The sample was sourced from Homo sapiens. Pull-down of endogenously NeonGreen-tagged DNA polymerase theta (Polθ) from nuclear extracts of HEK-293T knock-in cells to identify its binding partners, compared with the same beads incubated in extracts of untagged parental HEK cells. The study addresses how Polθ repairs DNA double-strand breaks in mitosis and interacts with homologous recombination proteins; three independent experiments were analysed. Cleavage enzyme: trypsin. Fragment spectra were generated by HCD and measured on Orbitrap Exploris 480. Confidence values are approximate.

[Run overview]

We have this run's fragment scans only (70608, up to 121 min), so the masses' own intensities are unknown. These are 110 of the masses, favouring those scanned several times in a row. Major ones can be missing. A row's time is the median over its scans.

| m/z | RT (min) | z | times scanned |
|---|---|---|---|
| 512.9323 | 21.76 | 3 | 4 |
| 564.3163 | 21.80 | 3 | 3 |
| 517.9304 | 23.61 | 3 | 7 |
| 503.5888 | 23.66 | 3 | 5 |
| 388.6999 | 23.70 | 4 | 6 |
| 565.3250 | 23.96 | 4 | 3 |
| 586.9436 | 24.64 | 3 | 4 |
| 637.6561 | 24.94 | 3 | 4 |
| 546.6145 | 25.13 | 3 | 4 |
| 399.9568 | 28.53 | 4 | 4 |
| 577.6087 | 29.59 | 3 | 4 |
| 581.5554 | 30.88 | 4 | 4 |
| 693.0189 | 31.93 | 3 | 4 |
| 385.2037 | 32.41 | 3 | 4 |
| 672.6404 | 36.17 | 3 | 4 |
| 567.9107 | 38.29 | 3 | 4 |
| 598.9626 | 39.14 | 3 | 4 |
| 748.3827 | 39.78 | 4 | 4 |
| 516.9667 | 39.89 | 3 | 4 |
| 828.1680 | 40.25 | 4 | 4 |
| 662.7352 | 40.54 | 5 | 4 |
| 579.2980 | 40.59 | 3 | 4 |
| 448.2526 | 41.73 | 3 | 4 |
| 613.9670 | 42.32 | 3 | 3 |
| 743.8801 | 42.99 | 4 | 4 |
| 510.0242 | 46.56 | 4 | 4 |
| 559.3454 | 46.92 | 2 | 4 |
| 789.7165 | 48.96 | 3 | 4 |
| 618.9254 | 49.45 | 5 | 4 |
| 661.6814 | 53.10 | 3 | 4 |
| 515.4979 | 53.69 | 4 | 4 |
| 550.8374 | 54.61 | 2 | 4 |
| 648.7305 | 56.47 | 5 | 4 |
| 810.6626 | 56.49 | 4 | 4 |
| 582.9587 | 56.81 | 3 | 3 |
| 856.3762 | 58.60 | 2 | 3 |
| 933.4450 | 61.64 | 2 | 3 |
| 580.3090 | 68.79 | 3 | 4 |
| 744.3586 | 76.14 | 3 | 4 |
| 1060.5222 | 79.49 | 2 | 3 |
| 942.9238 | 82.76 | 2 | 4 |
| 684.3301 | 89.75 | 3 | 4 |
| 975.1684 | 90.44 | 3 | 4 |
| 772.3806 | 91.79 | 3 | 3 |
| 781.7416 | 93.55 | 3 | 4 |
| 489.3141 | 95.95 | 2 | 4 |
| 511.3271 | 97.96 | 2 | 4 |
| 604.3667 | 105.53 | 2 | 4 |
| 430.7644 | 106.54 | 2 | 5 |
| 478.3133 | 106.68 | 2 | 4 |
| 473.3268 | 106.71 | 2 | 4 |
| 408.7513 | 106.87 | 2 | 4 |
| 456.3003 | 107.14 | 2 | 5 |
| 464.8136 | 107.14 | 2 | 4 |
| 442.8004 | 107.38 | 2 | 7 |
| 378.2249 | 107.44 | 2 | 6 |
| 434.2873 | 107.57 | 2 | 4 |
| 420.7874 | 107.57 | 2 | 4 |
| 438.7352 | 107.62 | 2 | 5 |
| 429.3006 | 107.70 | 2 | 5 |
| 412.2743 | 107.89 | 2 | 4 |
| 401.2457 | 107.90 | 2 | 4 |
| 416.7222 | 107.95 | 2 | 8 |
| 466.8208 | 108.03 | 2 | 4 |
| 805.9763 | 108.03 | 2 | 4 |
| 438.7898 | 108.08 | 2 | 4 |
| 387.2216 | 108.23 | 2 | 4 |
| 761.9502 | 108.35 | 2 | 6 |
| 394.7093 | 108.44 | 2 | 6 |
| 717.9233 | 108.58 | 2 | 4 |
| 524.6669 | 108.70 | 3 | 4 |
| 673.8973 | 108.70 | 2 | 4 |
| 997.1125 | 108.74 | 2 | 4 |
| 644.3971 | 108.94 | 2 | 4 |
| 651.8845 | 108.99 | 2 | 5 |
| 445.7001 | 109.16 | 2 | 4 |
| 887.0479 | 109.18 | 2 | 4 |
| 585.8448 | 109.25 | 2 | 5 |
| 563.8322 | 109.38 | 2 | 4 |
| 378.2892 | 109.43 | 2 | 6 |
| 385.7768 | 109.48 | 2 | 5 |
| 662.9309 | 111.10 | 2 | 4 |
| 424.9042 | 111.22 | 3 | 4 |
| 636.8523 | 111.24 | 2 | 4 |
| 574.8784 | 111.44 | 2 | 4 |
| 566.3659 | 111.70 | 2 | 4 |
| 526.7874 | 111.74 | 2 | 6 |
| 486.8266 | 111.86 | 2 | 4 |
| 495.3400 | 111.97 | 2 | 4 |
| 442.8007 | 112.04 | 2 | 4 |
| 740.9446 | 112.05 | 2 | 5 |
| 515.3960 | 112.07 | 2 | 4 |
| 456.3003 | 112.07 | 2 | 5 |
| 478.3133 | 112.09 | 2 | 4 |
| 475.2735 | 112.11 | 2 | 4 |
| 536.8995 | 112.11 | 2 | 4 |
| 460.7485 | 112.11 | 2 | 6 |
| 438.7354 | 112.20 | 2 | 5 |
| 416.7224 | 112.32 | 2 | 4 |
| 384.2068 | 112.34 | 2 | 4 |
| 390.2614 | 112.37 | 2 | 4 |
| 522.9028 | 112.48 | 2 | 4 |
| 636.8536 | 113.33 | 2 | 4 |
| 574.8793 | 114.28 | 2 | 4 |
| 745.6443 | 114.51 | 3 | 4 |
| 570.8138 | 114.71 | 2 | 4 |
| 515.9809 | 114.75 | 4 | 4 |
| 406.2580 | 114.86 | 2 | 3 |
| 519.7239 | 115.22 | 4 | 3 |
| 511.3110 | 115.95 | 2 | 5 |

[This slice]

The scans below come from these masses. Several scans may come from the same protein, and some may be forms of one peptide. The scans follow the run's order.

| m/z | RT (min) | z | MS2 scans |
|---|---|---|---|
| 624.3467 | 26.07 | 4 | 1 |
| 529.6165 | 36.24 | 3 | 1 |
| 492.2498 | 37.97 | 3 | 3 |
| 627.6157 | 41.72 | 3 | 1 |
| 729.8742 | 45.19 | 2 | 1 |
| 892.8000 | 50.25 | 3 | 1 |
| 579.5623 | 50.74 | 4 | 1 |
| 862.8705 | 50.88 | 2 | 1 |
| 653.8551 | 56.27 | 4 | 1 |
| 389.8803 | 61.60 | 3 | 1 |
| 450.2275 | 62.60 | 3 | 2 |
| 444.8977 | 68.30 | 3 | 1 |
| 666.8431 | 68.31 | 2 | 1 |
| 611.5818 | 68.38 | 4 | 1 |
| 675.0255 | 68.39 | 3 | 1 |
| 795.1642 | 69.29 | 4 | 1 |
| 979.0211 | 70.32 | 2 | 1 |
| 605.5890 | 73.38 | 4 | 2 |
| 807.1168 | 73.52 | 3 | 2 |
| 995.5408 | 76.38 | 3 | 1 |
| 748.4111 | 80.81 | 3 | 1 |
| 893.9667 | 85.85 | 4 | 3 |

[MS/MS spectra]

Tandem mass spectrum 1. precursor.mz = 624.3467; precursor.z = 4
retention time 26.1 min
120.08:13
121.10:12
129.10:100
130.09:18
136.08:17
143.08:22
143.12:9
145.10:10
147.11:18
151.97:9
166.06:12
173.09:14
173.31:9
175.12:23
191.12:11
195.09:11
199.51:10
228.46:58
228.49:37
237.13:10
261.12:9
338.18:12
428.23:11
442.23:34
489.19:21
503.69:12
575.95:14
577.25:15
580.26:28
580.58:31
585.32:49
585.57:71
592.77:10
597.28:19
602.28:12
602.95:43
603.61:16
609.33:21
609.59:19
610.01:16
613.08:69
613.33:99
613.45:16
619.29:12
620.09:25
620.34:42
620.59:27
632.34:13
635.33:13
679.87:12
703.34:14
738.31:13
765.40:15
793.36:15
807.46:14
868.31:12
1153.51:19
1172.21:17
Top hit: none found

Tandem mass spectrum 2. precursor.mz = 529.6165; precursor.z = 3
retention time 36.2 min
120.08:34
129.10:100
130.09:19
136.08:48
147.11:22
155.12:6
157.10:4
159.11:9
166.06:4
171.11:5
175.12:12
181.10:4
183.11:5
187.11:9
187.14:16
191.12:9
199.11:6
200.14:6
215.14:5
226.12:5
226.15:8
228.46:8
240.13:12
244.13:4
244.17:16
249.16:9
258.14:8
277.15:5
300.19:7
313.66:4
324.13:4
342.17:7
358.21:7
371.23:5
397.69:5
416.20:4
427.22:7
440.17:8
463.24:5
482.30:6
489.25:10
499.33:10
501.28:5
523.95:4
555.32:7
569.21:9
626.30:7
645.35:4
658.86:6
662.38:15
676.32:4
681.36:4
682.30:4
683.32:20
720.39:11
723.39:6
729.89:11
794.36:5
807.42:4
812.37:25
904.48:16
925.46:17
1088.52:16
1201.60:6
Top hit: KASVLYIEGHMNPK (prob. 0.99)
Peaks accounted for:
147.11,y1
244.17,y2
358.21,y3
489.25,y4
626.30,y5
313.66,y5++
342.17,y6++
812.37,y7
925.46,y8
1088.52,y9
1201.60,y10
463.24,y12+++
200.14,b2
499.33,b5
662.38,b6
129.10,y1-H2O
130.09,y1-NH3
794.36,y7-H2O
397.69,y7-H2O++
183.11,b2-NH3
482.30,b5-NH3
645.35,b6-NH3
159.11,int(SV-CO)
187.11,int(SV)
240.13,int(ASV-H2O)
249.16,int(LY-CO)
258.14,int(ASV)
277.15,int(LY)
300.19,int(SVL)
324.13,int(EGH)
371.23,int(ASVL)
440.17,int(GHMN)
136.08,imm Y
Probably co-isolated: KPTLDKPSPETFVK, 3+, precursor 529.63. Ions: b2 226.15, b5 555.32, y6 720.39, y7 807.42, y8 904.48

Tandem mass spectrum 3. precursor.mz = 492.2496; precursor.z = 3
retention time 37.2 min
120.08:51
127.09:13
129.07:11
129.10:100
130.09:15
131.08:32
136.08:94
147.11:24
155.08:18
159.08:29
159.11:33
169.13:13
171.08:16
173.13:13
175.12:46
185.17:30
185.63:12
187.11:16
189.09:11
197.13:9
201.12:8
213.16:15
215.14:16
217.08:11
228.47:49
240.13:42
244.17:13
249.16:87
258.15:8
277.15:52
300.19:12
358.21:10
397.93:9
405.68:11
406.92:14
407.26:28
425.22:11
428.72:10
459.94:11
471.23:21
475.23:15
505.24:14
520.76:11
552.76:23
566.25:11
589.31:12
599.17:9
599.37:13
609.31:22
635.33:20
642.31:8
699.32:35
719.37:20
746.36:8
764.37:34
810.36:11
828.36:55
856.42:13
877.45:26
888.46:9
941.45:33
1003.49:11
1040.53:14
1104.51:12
Against scan 2, this peptide measures about 112.10 Da lighter. Shared peaks include scan 2's y1, y2 and y3.
Top hit: ASVLYIEGHM[Oxidation]NPK (prob. 0.99)
Peaks accounted for:
147.11,y1
244.17,y2
358.21,y3
505.24,y4
642.31,y5
699.32,y6
828.36,y7
941.45,y8
471.23,y8++
1104.51,y9
552.76,y9++
609.31,y10++
159.08,b2
258.15,b3
129.10,y1-H2O
130.09,y1-NH3
635.33,y6-CH4SO
764.37,y7-CH4SO
810.36,y7-H2O
405.68,y7-H2O++
877.45,y8-CH4SO
520.76,y9-CH4SO++
240.13,b3-H2O
131.08,a2
300.19,int(SVL)
136.08,imm Y

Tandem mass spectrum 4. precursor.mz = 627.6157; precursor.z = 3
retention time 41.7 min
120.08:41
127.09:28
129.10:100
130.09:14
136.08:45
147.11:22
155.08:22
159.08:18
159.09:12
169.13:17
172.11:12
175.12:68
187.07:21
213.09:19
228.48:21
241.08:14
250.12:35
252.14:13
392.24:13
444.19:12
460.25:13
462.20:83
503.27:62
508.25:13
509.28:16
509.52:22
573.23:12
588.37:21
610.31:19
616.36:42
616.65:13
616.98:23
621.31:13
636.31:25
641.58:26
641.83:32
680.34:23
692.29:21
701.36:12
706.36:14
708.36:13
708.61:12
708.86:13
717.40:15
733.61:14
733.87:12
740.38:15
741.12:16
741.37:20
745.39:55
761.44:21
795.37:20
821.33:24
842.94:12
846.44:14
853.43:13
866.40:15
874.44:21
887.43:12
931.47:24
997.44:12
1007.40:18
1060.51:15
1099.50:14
Top hit: RAFQLEEGEETEPDCK (prob. 0.99)
Peaks accounted for:
147.11,y1
250.12,y2
462.20,y4
692.29,y6
821.33,y7
1007.40,y9
503.27,b4
252.14,b4++
616.36,b5
745.39,b6
874.44,b7
931.47,b8
1060.51,b9
129.10,y1-H2O
130.09,y1-NH3
444.19,y4-H2O
573.23,y5-H2O
717.40,a6
846.44,a7
460.25,int(AFQL)
120.08,imm F

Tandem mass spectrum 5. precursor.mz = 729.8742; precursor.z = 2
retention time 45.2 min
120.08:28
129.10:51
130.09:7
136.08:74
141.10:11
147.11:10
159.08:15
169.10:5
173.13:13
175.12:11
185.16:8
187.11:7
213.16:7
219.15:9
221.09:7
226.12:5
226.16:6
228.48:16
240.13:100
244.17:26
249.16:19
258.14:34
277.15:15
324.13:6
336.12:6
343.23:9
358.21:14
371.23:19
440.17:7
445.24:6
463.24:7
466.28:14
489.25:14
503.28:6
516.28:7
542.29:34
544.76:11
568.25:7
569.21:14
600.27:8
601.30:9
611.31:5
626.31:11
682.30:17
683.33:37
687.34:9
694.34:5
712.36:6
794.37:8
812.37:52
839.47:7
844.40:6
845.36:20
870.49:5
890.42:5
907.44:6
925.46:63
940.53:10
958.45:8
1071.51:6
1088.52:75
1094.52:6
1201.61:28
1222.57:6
Compared with scan 3, the neutral mass is about 15.99 Da lighter. Shared peaks include scan 3's b2, b3, y1, y2 and y3. Moved by the same mass: scan 3's y4 to 489.25, y5 to 626.31, y6 to 683.33, y7 to 812.37, y8 to 925.46.
Top hit: ASVLYIEGHMNPK (prob. 0.99)
Peaks accounted for:
147.11,y1
244.17,y2
358.21,y3
489.25,y4
626.31,y5
683.33,y6
812.37,y7
925.46,y8
463.24,y8++
1088.52,y9
544.76,y9++
1201.61,y10
601.30,y10++
159.08,b2
258.14,b3
371.23,b4
129.10,y1-H2O
130.09,y1-NH3
226.16,y2-H2O
794.37,y7-H2O
907.44,y8-H2O
1071.51,y9-NH3
240.13,b3-H2O
516.28,b5-H2O
343.23,a4
169.10,int(SV-H2O)
185.16,int(VL-CO)
187.11,int(SV)
213.16,int(VL)
249.16,int(LY-CO)
277.15,int(LY)
324.13,int(EGH)
440.17,int(GHMN)
136.08,imm Y

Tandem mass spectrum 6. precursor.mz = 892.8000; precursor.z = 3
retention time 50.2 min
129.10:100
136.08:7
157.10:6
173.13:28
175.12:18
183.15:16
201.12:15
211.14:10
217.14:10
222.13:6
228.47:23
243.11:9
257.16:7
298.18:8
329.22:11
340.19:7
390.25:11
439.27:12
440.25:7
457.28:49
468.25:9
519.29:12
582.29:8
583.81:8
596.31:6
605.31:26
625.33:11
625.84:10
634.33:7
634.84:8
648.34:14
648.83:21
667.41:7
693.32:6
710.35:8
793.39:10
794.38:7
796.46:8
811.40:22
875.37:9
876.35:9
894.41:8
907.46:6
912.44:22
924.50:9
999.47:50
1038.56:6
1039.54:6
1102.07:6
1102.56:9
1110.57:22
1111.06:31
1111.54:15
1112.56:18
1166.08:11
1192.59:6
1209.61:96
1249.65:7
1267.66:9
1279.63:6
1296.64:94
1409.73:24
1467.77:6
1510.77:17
Top hit: LPQLSKGSPEEPVVGCPLGQRQPCR with an M+1 precursor (prob. 0.65)
Peaks accounted for:
175.12,y1
1112.56,y21++
211.14,b2
667.41,b6
519.29,b10++
583.81,b11++
1296.64,y12-NH3
648.83,y12-NH3++
811.40,y15-NH3++
183.15,a2
329.22,int(LSK)
457.28,int(QLSK)

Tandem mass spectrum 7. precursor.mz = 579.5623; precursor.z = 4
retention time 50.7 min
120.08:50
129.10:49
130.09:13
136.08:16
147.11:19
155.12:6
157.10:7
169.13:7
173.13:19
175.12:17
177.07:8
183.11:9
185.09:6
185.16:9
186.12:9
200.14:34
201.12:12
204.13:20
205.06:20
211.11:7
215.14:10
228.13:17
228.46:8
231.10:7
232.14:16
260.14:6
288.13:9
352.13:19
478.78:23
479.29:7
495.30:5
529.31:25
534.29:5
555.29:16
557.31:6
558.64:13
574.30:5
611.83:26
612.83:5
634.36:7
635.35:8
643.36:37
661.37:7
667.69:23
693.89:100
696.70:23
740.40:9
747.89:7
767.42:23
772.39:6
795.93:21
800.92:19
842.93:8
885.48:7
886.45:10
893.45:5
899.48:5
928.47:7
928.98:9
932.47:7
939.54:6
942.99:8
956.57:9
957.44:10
Top hit: no confident match

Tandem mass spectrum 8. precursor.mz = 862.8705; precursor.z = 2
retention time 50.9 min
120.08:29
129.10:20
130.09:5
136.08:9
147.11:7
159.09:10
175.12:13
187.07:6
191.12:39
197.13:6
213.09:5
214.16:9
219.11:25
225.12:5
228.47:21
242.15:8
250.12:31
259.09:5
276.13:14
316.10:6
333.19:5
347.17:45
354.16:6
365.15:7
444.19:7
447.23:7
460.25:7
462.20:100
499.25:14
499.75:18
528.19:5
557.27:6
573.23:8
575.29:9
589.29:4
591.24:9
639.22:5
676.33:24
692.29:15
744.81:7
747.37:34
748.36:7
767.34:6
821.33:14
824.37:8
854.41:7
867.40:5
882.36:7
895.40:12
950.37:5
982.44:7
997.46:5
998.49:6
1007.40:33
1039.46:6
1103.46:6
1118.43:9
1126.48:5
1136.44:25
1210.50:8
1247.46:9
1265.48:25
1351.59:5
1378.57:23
Compared with scan 4, the neutral mass is about 156.10 Da lighter. Shared peaks include that scan's y1, y2, y4, y6, y7 and y9. Shifted by that mass: that scan's b4 to 347.17 (b3 here), b5 to 460.25 (b4 here), b6 to 589.29 (b5 here).
Top hit: AFQLEEGEETEPDCK (prob. 0.99)
Peaks accounted for:
147.11,y1
250.12,y2
365.15,y3
462.20,y4
591.24,y5
692.29,y6
821.33,y7
950.37,y8
1007.40,y9
1136.44,y10
1265.48,y11
1378.57,y12
219.11,b2
347.17,b3
460.25,b4
589.29,b5
129.10,y1-H2O
130.09,y1-NH3
444.19,y4-H2O
573.23,y5-H2O
1118.43,y10-H2O
1247.46,y11-H2O
744.81,y13-H2O++
191.12,a2
187.07,int(EG)
213.09,int(PD)
214.16,int(QL-CO)
242.15,int(QL)
259.09,int(EE)
276.13,int(FQ)
120.08,imm F

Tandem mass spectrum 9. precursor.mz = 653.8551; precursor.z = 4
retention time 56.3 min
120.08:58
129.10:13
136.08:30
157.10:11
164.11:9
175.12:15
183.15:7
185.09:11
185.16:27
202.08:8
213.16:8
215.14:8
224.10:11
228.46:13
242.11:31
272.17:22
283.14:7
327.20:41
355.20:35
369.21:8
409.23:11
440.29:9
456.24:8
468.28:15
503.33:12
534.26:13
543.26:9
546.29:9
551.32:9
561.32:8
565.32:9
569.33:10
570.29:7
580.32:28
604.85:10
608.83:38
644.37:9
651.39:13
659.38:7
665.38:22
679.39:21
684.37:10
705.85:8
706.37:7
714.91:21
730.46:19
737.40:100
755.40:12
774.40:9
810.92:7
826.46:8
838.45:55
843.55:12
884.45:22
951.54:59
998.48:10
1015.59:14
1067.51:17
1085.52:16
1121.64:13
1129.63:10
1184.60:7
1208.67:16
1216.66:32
Top hit: LEERGVAENSVVISNGDINLSLRK (prob. 0.99)
Peaks accounted for:
503.33,y4
730.46,y6
1015.59,y9
1129.63,y10
565.32,y10++
1216.66,y11
608.83,y11++
665.38,y12++
714.91,y13++
684.37,b6
755.40,b7
884.45,b8
998.48,b9
1085.52,b10
543.26,b10++
1184.60,b11
129.10,y1-H2O
737.40,b7-H2O
1067.51,b10-H2O
534.26,b10-H2O++
215.14,a2

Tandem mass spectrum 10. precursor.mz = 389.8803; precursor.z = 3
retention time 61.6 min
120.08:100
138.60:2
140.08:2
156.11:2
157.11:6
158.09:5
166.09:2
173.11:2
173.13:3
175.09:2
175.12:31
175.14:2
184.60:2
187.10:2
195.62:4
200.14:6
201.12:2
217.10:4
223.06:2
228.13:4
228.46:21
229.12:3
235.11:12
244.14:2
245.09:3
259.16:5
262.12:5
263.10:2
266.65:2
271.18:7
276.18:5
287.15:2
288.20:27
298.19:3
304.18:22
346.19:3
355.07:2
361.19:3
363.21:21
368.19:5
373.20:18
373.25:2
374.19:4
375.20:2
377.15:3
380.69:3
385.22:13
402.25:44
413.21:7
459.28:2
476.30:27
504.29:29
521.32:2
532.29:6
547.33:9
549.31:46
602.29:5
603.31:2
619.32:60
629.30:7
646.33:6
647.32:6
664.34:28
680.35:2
Top hit: RFSLDFNLR (prob. 0.99)
Peaks accounted for:
175.12,y1
288.20,y2
402.25,y3
549.31,y4
664.34,y5
304.18,b2
504.29,b4
619.32,b5
157.11,y1-H2O
158.09,y1-NH3
271.18,y2-NH3
385.22,y3-NH3
532.29,y4-NH3
266.65,y4-NH3++
646.33,y5-H2O
287.15,b2-NH3
373.20,b3-H2O
187.10,b3-H2O++
602.29,b5-NH3
276.18,a2
363.21,a3
476.30,a4
173.13,int(SL-CO)
200.14,int(NL-CO)
201.12,int(SL)
217.10,int(FS-H2O)
228.13,int(NL)
229.12,int(LD)
235.11,int(FS)
262.12,int(FN)
263.10,int(DF)
375.20,int(FNL)
377.15,int(DFN)
120.08,imm F

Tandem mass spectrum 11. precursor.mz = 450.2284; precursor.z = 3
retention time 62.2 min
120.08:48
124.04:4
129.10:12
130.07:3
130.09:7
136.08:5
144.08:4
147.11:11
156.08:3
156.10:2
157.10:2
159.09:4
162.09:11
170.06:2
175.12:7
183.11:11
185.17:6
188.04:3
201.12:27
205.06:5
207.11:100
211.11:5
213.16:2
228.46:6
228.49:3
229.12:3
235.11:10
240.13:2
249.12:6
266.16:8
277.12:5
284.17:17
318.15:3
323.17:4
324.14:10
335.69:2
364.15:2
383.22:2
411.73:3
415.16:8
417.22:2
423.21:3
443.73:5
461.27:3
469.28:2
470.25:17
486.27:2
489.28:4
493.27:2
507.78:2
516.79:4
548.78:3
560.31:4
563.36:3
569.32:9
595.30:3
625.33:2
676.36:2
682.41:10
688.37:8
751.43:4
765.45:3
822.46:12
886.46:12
Top hit: SFEVGM[Oxidation]LVWHK (prob. 0.99)
Peaks accounted for:
147.11,y1
284.17,y2
470.25,y3
569.32,y4
682.41,y5
886.46,y7
443.73,y7++
493.27,y8++
235.11,b2
364.15,b3
129.10,y1-H2O
130.09,y1-NH3
266.16,y2-H2O
765.45,y6-CH4SO
822.46,y7-CH4SO
411.73,y7-CH4SO++
461.27,y8-CH4SO++
548.78,y9-H2O++
207.11,a2
157.10,int(VG)
185.17,int(LV-CO)
201.12,int(EV-CO)
205.06,int(GM[Oxidation])
211.11,int(EV-H2O)
213.16,int(LV)
229.12,int(EV)
249.12,int(FE-CO)
277.12,int(FE)
318.15,int(GM[Oxidation]L)
324.14,int(WH)
417.22,int(VGM[Oxidation]L)
423.21,int(VWH)
120.08,imm F
159.09,imm W

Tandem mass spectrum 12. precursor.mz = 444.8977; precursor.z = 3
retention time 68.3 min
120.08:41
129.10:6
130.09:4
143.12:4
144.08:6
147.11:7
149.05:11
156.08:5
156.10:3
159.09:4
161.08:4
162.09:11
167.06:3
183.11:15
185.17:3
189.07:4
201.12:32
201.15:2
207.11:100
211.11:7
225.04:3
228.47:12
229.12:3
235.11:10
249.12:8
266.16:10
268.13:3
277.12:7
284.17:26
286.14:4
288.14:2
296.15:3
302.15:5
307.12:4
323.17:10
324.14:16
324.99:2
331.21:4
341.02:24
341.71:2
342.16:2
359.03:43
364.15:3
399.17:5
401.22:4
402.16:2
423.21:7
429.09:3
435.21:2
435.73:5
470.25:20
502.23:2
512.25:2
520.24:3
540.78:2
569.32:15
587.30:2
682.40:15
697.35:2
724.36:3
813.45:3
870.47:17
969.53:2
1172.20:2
Relative to scan 11, this peptide measures about 15.99 Da lighter. The peaks in common include that scan's b2, b3, y1, y2, y3, y4 and y5. Shifted by that mass, divided by the ion's charge: scan 11's y7 to 870.47, y7++ to 435.73.
Top hit: SFEVGMLVWHK (prob. 0.99)
Peaks accounted for:
147.11,y1
284.17,y2
470.25,y3
569.32,y4
682.40,y5
341.71,y5++
813.45,y6
870.47,y7
435.73,y7++
969.53,y8
235.11,b2
364.15,b3
520.24,b5
129.10,y1-H2O
130.09,y1-NH3
266.16,y2-H2O
540.78,y9-H2O++
502.23,b5-H2O
207.11,a2
161.08,int(GM-CO)
189.07,int(GM)
201.12,int(EV-CO)
211.11,int(EV-H2O)
229.12,int(EV)
249.12,int(FE-CO)
268.13,int(EVG-H2O)
277.12,int(FE)
286.14,int(EVG)
288.14,int(VGM)
296.15,int(WH-CO)
302.15,int(GML)
324.14,int(WH)
401.22,int(VGML)
423.21,int(VWH)
120.08,imm F
159.09,imm W

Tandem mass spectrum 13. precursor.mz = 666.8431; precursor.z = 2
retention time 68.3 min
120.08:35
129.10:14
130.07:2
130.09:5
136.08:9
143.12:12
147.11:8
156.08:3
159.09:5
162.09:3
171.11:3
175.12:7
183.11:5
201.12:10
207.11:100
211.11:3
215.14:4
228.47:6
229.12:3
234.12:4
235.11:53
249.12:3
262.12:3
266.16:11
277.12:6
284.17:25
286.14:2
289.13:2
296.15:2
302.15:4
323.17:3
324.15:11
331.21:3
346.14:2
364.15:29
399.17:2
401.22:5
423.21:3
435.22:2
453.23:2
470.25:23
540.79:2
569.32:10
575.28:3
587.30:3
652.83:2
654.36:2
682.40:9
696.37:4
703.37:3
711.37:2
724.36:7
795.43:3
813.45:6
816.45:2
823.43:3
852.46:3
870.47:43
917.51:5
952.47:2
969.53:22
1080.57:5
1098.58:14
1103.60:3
The same neutral mass as scan 12, in a different charge state and at about the same time. Recurring here: scan 12's y1, y2, y3, y4, y5, y6, y7 and y8.
Top hit: SFEVGMLVWHK (prob. 0.99)
Peaks accounted for:
147.11,y1
284.17,y2
470.25,y3
569.32,y4
682.40,y5
813.45,y6
870.47,y7
969.53,y8
1098.58,y9
235.11,b2
364.15,b3
129.10,y1-H2O
130.09,y1-NH3
266.16,y2-H2O
453.23,y3-NH3
1080.57,y9-H2O
540.79,y9-H2O++
346.14,b3-H2O
207.11,a2
201.12,int(EV-CO)
211.11,int(EV-H2O)
229.12,int(EV)
249.12,int(FE-CO)
277.12,int(FE)
286.14,int(EVG)
296.15,int(WH-CO)
302.15,int(GML)
324.15,int(WH)
401.22,int(VGML)
423.21,int(VWH)
120.08,imm F
159.09,imm W

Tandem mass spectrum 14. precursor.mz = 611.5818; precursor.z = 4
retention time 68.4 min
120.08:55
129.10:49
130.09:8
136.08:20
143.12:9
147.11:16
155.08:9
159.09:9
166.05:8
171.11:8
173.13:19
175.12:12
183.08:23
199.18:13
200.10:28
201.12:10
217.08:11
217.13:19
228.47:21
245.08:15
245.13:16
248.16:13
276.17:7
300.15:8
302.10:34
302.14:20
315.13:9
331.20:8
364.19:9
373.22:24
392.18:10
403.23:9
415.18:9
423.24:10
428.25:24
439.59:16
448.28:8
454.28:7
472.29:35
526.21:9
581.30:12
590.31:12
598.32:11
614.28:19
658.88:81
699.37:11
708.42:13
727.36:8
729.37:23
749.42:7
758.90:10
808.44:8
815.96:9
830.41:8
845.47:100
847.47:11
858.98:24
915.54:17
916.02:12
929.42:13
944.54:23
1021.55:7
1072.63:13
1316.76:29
Top hit: AQDEGLLSDVVPFKVPGKDTVTK (prob. 0.99)
Peaks accounted for:
147.11,y1
248.16,y2
448.28,y4
845.47,y8
423.24,y8++
944.54,y9
1072.63,y10
1316.76,y12
658.88,y12++
439.59,y12+++
708.42,y13++
858.98,y16++
200.10,b2
315.13,b3
614.28,b6
727.36,b7
929.42,b9
129.10,y1-H2O
130.09,y1-NH3
183.08,b2-NH3
699.37,a7
143.12,int(GL-CO)
155.08,int(PG)
171.11,int(GL)
173.13,int(LS-CO)
201.12,int(LS)
217.13,int(PF-CO)
245.08,int(DE)
245.13,int(PF)
276.17,int(FK)
300.15,int(EGL)
302.10,int(DEG)
302.14,int(SDV)
373.22,int(PFK)
415.18,int(DEGL)
472.29,int(VPFK)
598.32,int(PGKDTV)
120.08,imm F

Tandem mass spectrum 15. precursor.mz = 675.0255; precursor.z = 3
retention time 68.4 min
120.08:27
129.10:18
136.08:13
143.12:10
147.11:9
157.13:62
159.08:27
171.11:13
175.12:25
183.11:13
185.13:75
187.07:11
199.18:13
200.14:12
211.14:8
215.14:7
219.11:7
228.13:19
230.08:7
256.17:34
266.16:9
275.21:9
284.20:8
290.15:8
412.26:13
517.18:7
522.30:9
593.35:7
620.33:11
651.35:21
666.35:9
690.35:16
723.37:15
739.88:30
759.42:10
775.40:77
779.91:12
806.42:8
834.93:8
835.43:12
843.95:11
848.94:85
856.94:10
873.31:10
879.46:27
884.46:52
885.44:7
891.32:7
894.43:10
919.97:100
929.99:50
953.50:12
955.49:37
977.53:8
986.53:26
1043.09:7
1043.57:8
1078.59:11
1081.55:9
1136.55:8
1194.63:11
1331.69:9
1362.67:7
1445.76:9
Top hit: LAAAFAVSRLEQDEYALR (prob. 0.99)
Peaks accounted for:
175.12,y1
522.30,y4
651.35,y5
894.43,y7
1136.55,y9
690.35,y11++
739.88,y12++
775.40,y13++
848.94,y14++
884.46,y15++
919.97,y16++
955.49,y17++
185.13,b2
256.17,b3
1362.67,y11-NH3
157.13,a2
143.12,int(AV-CO)
171.11,int(AV)
219.11,int(AF)
290.15,int(AAF)
120.08,imm F
136.08,imm Y

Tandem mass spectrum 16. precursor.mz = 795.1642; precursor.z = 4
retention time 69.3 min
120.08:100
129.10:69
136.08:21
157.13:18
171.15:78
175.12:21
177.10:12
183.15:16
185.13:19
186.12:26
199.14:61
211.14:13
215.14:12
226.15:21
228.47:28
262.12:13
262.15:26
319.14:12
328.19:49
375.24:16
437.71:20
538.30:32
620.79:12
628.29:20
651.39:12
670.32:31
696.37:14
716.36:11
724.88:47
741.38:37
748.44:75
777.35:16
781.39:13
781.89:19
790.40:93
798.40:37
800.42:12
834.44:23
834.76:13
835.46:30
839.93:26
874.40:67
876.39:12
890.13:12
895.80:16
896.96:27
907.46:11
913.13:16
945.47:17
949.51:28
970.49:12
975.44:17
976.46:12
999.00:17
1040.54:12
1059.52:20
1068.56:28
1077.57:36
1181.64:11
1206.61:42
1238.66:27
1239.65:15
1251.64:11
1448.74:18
Top hit: VVELPKTDEGLGFNVMGGKEQNSPIYISR (prob. 0.99)
Peaks accounted for:
175.12,y1
262.15,y2
375.24,y3
538.30,y4
651.39,y5
748.44,y6
835.46,y7
949.51,y8
1077.57,y9
1206.61,y10
696.37,y12++
1448.74,y13
724.88,y13++
790.40,y14++
839.93,y15++
896.96,y16++
970.49,y17++
999.00,y18++
913.13,y25+++
199.14,b2
328.19,b3
1068.56,b10
1181.64,b11
1238.66,b12
781.39,y14-H2O++
781.89,y14-NH3++
741.38,b14-H2O++
171.15,a2
183.15,int(LP-CO)
186.12,int(GK)
211.14,int(LP)
226.15,int(PK)
262.12,int(FN)
319.14,int(GFN)
628.29,int(PKTDEG)
120.08,imm F
136.08,imm Y

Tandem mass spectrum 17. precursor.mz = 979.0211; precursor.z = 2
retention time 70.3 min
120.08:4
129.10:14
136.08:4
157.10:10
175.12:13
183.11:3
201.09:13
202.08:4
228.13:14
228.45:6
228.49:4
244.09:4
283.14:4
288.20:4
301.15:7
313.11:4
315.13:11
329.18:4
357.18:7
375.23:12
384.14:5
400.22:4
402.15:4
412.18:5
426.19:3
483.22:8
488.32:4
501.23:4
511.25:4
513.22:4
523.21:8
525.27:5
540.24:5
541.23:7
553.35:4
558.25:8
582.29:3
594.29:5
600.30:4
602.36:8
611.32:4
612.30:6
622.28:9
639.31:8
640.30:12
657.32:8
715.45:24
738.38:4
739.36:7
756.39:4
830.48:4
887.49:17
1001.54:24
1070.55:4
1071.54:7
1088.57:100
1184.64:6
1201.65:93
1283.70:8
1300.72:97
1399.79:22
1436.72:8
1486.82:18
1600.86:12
Top hit: GVAENSVVISNGDINLSLR (prob. 0.99)
Peaks accounted for:
175.12,y1
288.20,y2
375.23,y3
488.32,y4
602.36,y5
715.45,y6
830.48,y7
887.49,y8
1001.54,y9
1088.57,y10
1201.65,y11
1300.72,y12
1399.79,y13
1486.82,y14
1600.86,y15
157.10,b2
228.13,b3
357.18,b4
558.25,b6
657.32,b7
756.39,b8
1070.55,b11
1071.54,y10-NH3
1184.64,y11-NH3
1283.70,y12-NH3
540.24,b6-H2O
541.23,b6-NH3
639.31,b7-H2O
640.30,b7-NH3
738.38,b8-H2O
739.36,b8-NH3
129.10,a2
329.18,a4
201.09,int(AE)
202.08,int(NS)
244.09,int(EN)
283.14,int(NSV-H2O)
301.15,int(NSV)
315.13,int(AEN)
400.22,int(NSVV)

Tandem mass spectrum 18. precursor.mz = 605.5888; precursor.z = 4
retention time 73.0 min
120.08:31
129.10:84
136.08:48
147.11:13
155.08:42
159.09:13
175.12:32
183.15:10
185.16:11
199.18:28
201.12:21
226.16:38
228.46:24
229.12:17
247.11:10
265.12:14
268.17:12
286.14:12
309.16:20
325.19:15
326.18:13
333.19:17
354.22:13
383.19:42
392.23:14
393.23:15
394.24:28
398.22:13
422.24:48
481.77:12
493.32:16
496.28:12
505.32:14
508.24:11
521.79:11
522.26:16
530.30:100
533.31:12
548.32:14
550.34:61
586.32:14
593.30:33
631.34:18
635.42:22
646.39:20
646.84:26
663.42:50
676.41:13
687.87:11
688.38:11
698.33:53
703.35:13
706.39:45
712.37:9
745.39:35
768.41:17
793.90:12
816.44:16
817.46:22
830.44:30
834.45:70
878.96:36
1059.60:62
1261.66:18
Top hit: KLPPGGIPGIDLSDPKQLAEFAR (prob. 0.99)
Peaks accounted for:
175.12,y1
393.23,y3
593.30,y5
706.39,y6
834.45,y7
481.77,y8++
1059.60,y9
530.30,y9++
1261.66,y11
687.87,y12++
745.39,y13++
830.44,y15++
878.96,y16++
586.32,y16+++
493.32,b5
550.34,b6
663.42,b7
688.38,y6-H2O
816.44,y7-H2O
521.79,y9-NH3++
533.31,b6-NH3
646.39,b7-NH3
635.42,a7
155.08,int(PG)
201.12,int(LS)
226.16,int(PK)
229.12,int(ID)
268.17,int(GIP)
286.14,int(GID)
309.16,int(PPGG)
325.19,int(PGGI)
354.22,int(PKQ)
383.19,int(PGID)
422.24,int(PPGGI)
496.28,int(PGIDL)
120.08,imm F

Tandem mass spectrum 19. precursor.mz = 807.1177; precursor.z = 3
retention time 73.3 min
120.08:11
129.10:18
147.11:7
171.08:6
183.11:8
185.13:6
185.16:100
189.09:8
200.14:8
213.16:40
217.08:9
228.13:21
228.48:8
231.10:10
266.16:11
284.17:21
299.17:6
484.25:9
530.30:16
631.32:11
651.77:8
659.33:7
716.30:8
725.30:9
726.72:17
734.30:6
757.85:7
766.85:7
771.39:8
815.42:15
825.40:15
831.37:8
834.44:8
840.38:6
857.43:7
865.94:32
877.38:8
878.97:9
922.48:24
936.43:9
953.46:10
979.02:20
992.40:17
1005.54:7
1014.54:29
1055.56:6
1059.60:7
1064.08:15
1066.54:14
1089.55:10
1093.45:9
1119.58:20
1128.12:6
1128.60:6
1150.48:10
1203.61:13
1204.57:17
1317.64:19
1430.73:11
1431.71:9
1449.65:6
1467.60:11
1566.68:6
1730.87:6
The same neutral mass as scan 18, in a different charge state and at about the same time. The peaks in common include that scan's y7, y9, y9++ and y16++.
Top hit: KLPPGGIPGIDLSDPKQLAEFAR (prob. 0.60)
Peaks accounted for:
834.44,y7
1059.60,y9
530.30,y9++
631.32,y11++
878.97,y16++
726.72,y21+++
1005.54,b20-NH3++
120.08,imm F

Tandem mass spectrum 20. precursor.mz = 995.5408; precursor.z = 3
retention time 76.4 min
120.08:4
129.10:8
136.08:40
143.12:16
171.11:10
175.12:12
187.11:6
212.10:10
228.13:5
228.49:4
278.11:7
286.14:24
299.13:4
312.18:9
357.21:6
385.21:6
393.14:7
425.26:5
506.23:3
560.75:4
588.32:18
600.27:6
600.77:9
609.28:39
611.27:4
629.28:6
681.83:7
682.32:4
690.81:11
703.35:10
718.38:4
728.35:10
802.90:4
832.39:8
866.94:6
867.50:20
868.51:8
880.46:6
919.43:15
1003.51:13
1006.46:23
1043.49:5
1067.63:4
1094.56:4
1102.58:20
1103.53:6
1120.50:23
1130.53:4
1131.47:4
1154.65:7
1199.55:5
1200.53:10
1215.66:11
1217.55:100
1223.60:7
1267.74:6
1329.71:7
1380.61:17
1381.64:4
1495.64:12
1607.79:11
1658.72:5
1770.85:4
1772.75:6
Top hit: ILSHNPETQQVDIEILSSLPALREPGK (prob. 0.60)
Peaks accounted for:
867.50,y8
1067.63,y10
1154.65,y11
1267.74,y12
681.83,b12++
802.90,b14++
129.10,y1-H2O
187.11,y2-NH3
Probably co-isolated: GLDVEDVKFVINYDYPNSSEDYIHR, 3+, precursor 996.47. Ions: b2 171.11, y1 175.12, b3 286.14, y2 312.18, b4 385.21, y3 425.26, y4 588.32, b6 629.28, y5 703.35, b7 728.35, y6 832.39, y7 919.43, b9 1003.51, y8 1006.46, b10 1102.58, y9 1120.50, b11 1215.66, y10 1217.55, b12 1329.71, y12 1495.64, b14 1607.79, y14 1772.75

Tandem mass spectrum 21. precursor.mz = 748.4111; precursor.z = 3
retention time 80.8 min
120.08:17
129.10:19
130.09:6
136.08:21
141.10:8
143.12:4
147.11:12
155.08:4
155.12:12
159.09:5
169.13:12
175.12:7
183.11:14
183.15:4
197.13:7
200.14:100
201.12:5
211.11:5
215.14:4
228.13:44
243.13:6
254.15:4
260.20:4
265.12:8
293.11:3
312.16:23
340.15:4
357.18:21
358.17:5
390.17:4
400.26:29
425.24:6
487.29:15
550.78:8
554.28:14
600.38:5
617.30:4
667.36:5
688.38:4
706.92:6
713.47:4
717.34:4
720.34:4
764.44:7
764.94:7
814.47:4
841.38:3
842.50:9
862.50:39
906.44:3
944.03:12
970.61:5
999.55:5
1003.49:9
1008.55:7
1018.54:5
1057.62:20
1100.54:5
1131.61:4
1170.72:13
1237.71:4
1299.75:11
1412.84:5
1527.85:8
Top hit: NIEYPVDLEISKELLSPGVK (prob. 0.99)
Peaks accounted for:
147.11,y1
400.26,y4
487.29,y5
600.38,y6
713.47,y7
842.50,y8
970.61,y9
1057.62,y10
1170.72,y11
1299.75,y12
1412.84,y13
706.92,y13++
1527.85,y14
764.44,y14++
862.50,y16++
944.03,y17++
1008.55,y18++
228.13,b2
357.18,b3
617.30,b5
129.10,y1-H2O
130.09,y1-NH3
999.55,y18-H2O++
211.11,b2-NH3
340.15,b3-NH3
200.14,a2
155.08,int(PG)
169.13,int(PV-CO)
183.11,int(IS-H2O)
197.13,int(PV)
201.12,int(IS)
215.14,int(IE-CO)
243.13,int(IE)
254.15,int(PGV)
265.12,int(EY-CO)
293.11,int(EY)
312.16,int(PVD)
425.24,int(PVDL)
554.28,int(PVDLE)
667.36,int(PVDLEI)
136.08,imm Y
764.94,y14++ 13C

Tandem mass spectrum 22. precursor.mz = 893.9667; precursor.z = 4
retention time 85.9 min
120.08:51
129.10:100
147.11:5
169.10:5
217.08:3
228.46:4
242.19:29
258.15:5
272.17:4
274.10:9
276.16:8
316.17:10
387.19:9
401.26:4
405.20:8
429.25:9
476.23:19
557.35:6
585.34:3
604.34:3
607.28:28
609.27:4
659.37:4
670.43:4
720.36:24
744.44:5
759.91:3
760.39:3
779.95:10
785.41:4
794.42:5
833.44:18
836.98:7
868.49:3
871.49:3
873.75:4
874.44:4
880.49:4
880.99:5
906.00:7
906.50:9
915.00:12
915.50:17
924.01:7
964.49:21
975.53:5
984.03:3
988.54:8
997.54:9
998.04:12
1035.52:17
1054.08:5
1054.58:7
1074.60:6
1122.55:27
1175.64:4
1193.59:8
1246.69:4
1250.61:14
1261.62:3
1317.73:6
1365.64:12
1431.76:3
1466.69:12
Top hit: LKPAFIKPYGTVTAANSSFLTDGASAMLIMAEEK (prob. 0.99)
Peaks accounted for:
147.11,y1
276.16,y2
405.20,y3
476.23,y4
607.28,y5
720.36,y6
833.44,y7
964.49,y8
1035.52,y9
1122.55,y10
1193.59,y11
1250.61,y12
1365.64,y13
1466.69,y14
242.19,b2
557.35,b5
670.43,b6
744.44,b14++
779.95,b15++
836.98,b16++
880.49,b17++
924.01,b18++
997.54,b19++
1054.08,b20++
129.10,y1-H2O
258.15,y2-H2O
387.19,y3-H2O
871.49,b17-H2O++
915.00,b18-H2O++
915.50,b18-NH3++
988.54,b19-H2O++
169.10,int(PA)
217.08,int(TD)
274.10,int(TDG)
316.17,int(PAF)
429.25,int(PAFI)
120.08,imm F
880.99,b17++ 13C
998.04,b19++ 13C
1054.58,b20++ 13C

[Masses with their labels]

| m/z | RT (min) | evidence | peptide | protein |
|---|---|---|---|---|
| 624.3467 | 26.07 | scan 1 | unknown | - |
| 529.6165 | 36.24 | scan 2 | KASVLYIEGHMNPK | PWWP3A |
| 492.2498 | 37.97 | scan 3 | ASVLYIEGHM[Oxidation]NPK | PWWP3A |
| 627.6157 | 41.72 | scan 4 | RAFQLEEGEETEPDCK | COIL |
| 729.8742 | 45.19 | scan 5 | ASVLYIEGHMNPK | PWWP3A |
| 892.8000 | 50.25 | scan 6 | LPQLSKGSPEEPVVGCPLGQRQPCR with an M+1 precursor (uncertain) | PWWP3A, if the peptide is right |
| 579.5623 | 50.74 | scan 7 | unknown | - |
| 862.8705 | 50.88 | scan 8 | AFQLEEGEETEPDCK | COIL |
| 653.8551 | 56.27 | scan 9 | LEERGVAENSVVISNGDINLSLRK | COIL |
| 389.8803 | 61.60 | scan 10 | RFSLDFNLR | YY1 (or a close relative) |
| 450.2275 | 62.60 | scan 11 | SFEVGM[Oxidation]LVWHK | PWWP3A |
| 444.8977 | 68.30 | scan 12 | SFEVGMLVWHK | PWWP3A |
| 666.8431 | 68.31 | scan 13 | SFEVGMLVWHK | PWWP3A |
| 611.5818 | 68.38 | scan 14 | AQDEGLLSDVVPFKVPGKDTVTK | HADHB |
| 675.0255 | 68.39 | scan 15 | LAAAFAVSRLEQDEYALR | HADHB |
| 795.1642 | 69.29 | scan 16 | VVELPKTDEGLGFNVMGGKEQNSPIYISR | LIN7A |
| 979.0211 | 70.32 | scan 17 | GVAENSVVISNGDINLSLR | COIL |
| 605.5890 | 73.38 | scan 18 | KLPPGGIPGIDLSDPKQLAEFAR | YY1 (or a close relative) |
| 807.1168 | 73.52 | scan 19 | KLPPGGIPGIDLSDPKQLAEFAR (uncertain) | YY1 (or a close relative), if the peptide is right |
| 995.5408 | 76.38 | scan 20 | ILSHNPETQQVDIEILSSLPALREPGK (uncertain) | COIL, if the peptide is right |
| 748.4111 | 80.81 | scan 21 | NIEYPVDLEISKELLSPGVK | USP10 |
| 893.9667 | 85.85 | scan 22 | LKPAFIKPYGTVTAANSSFLTDGASAMLIMAEEK | HADHB |

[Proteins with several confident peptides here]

- Scans 2, 3, 5, 11, 12 and 13: 3 peptides of PWWP domain-containing DNA repair factor 3A (PWWP3A, Q2TAK8). These scans cover residues 408-418 and 438-451 of its 710 residues. Scan 6 may belong here too.
- Scans 4, 8, 9 and 17: 4 peptides of Coilin (COIL, P38432). These scans cover residues 85-108 and 112-127 of its 576 residues. Scan 20 may belong here too.
- Scans 10 and 18: 2 peptides of Transcriptional repressor protein YY1 (YY1, P25490). These scans cover residues 259-281 and 363-371 of its 414 residues. Each could also come from a close relative. Scan 19 may belong here too.
- Scans 14, 15 and 22: 3 peptides of Trifunctional enzyme subunit beta, mitochondrial (HADHB, P55084). These scans cover residues 230-247, 255-277 and 292-325 of its 474 residues.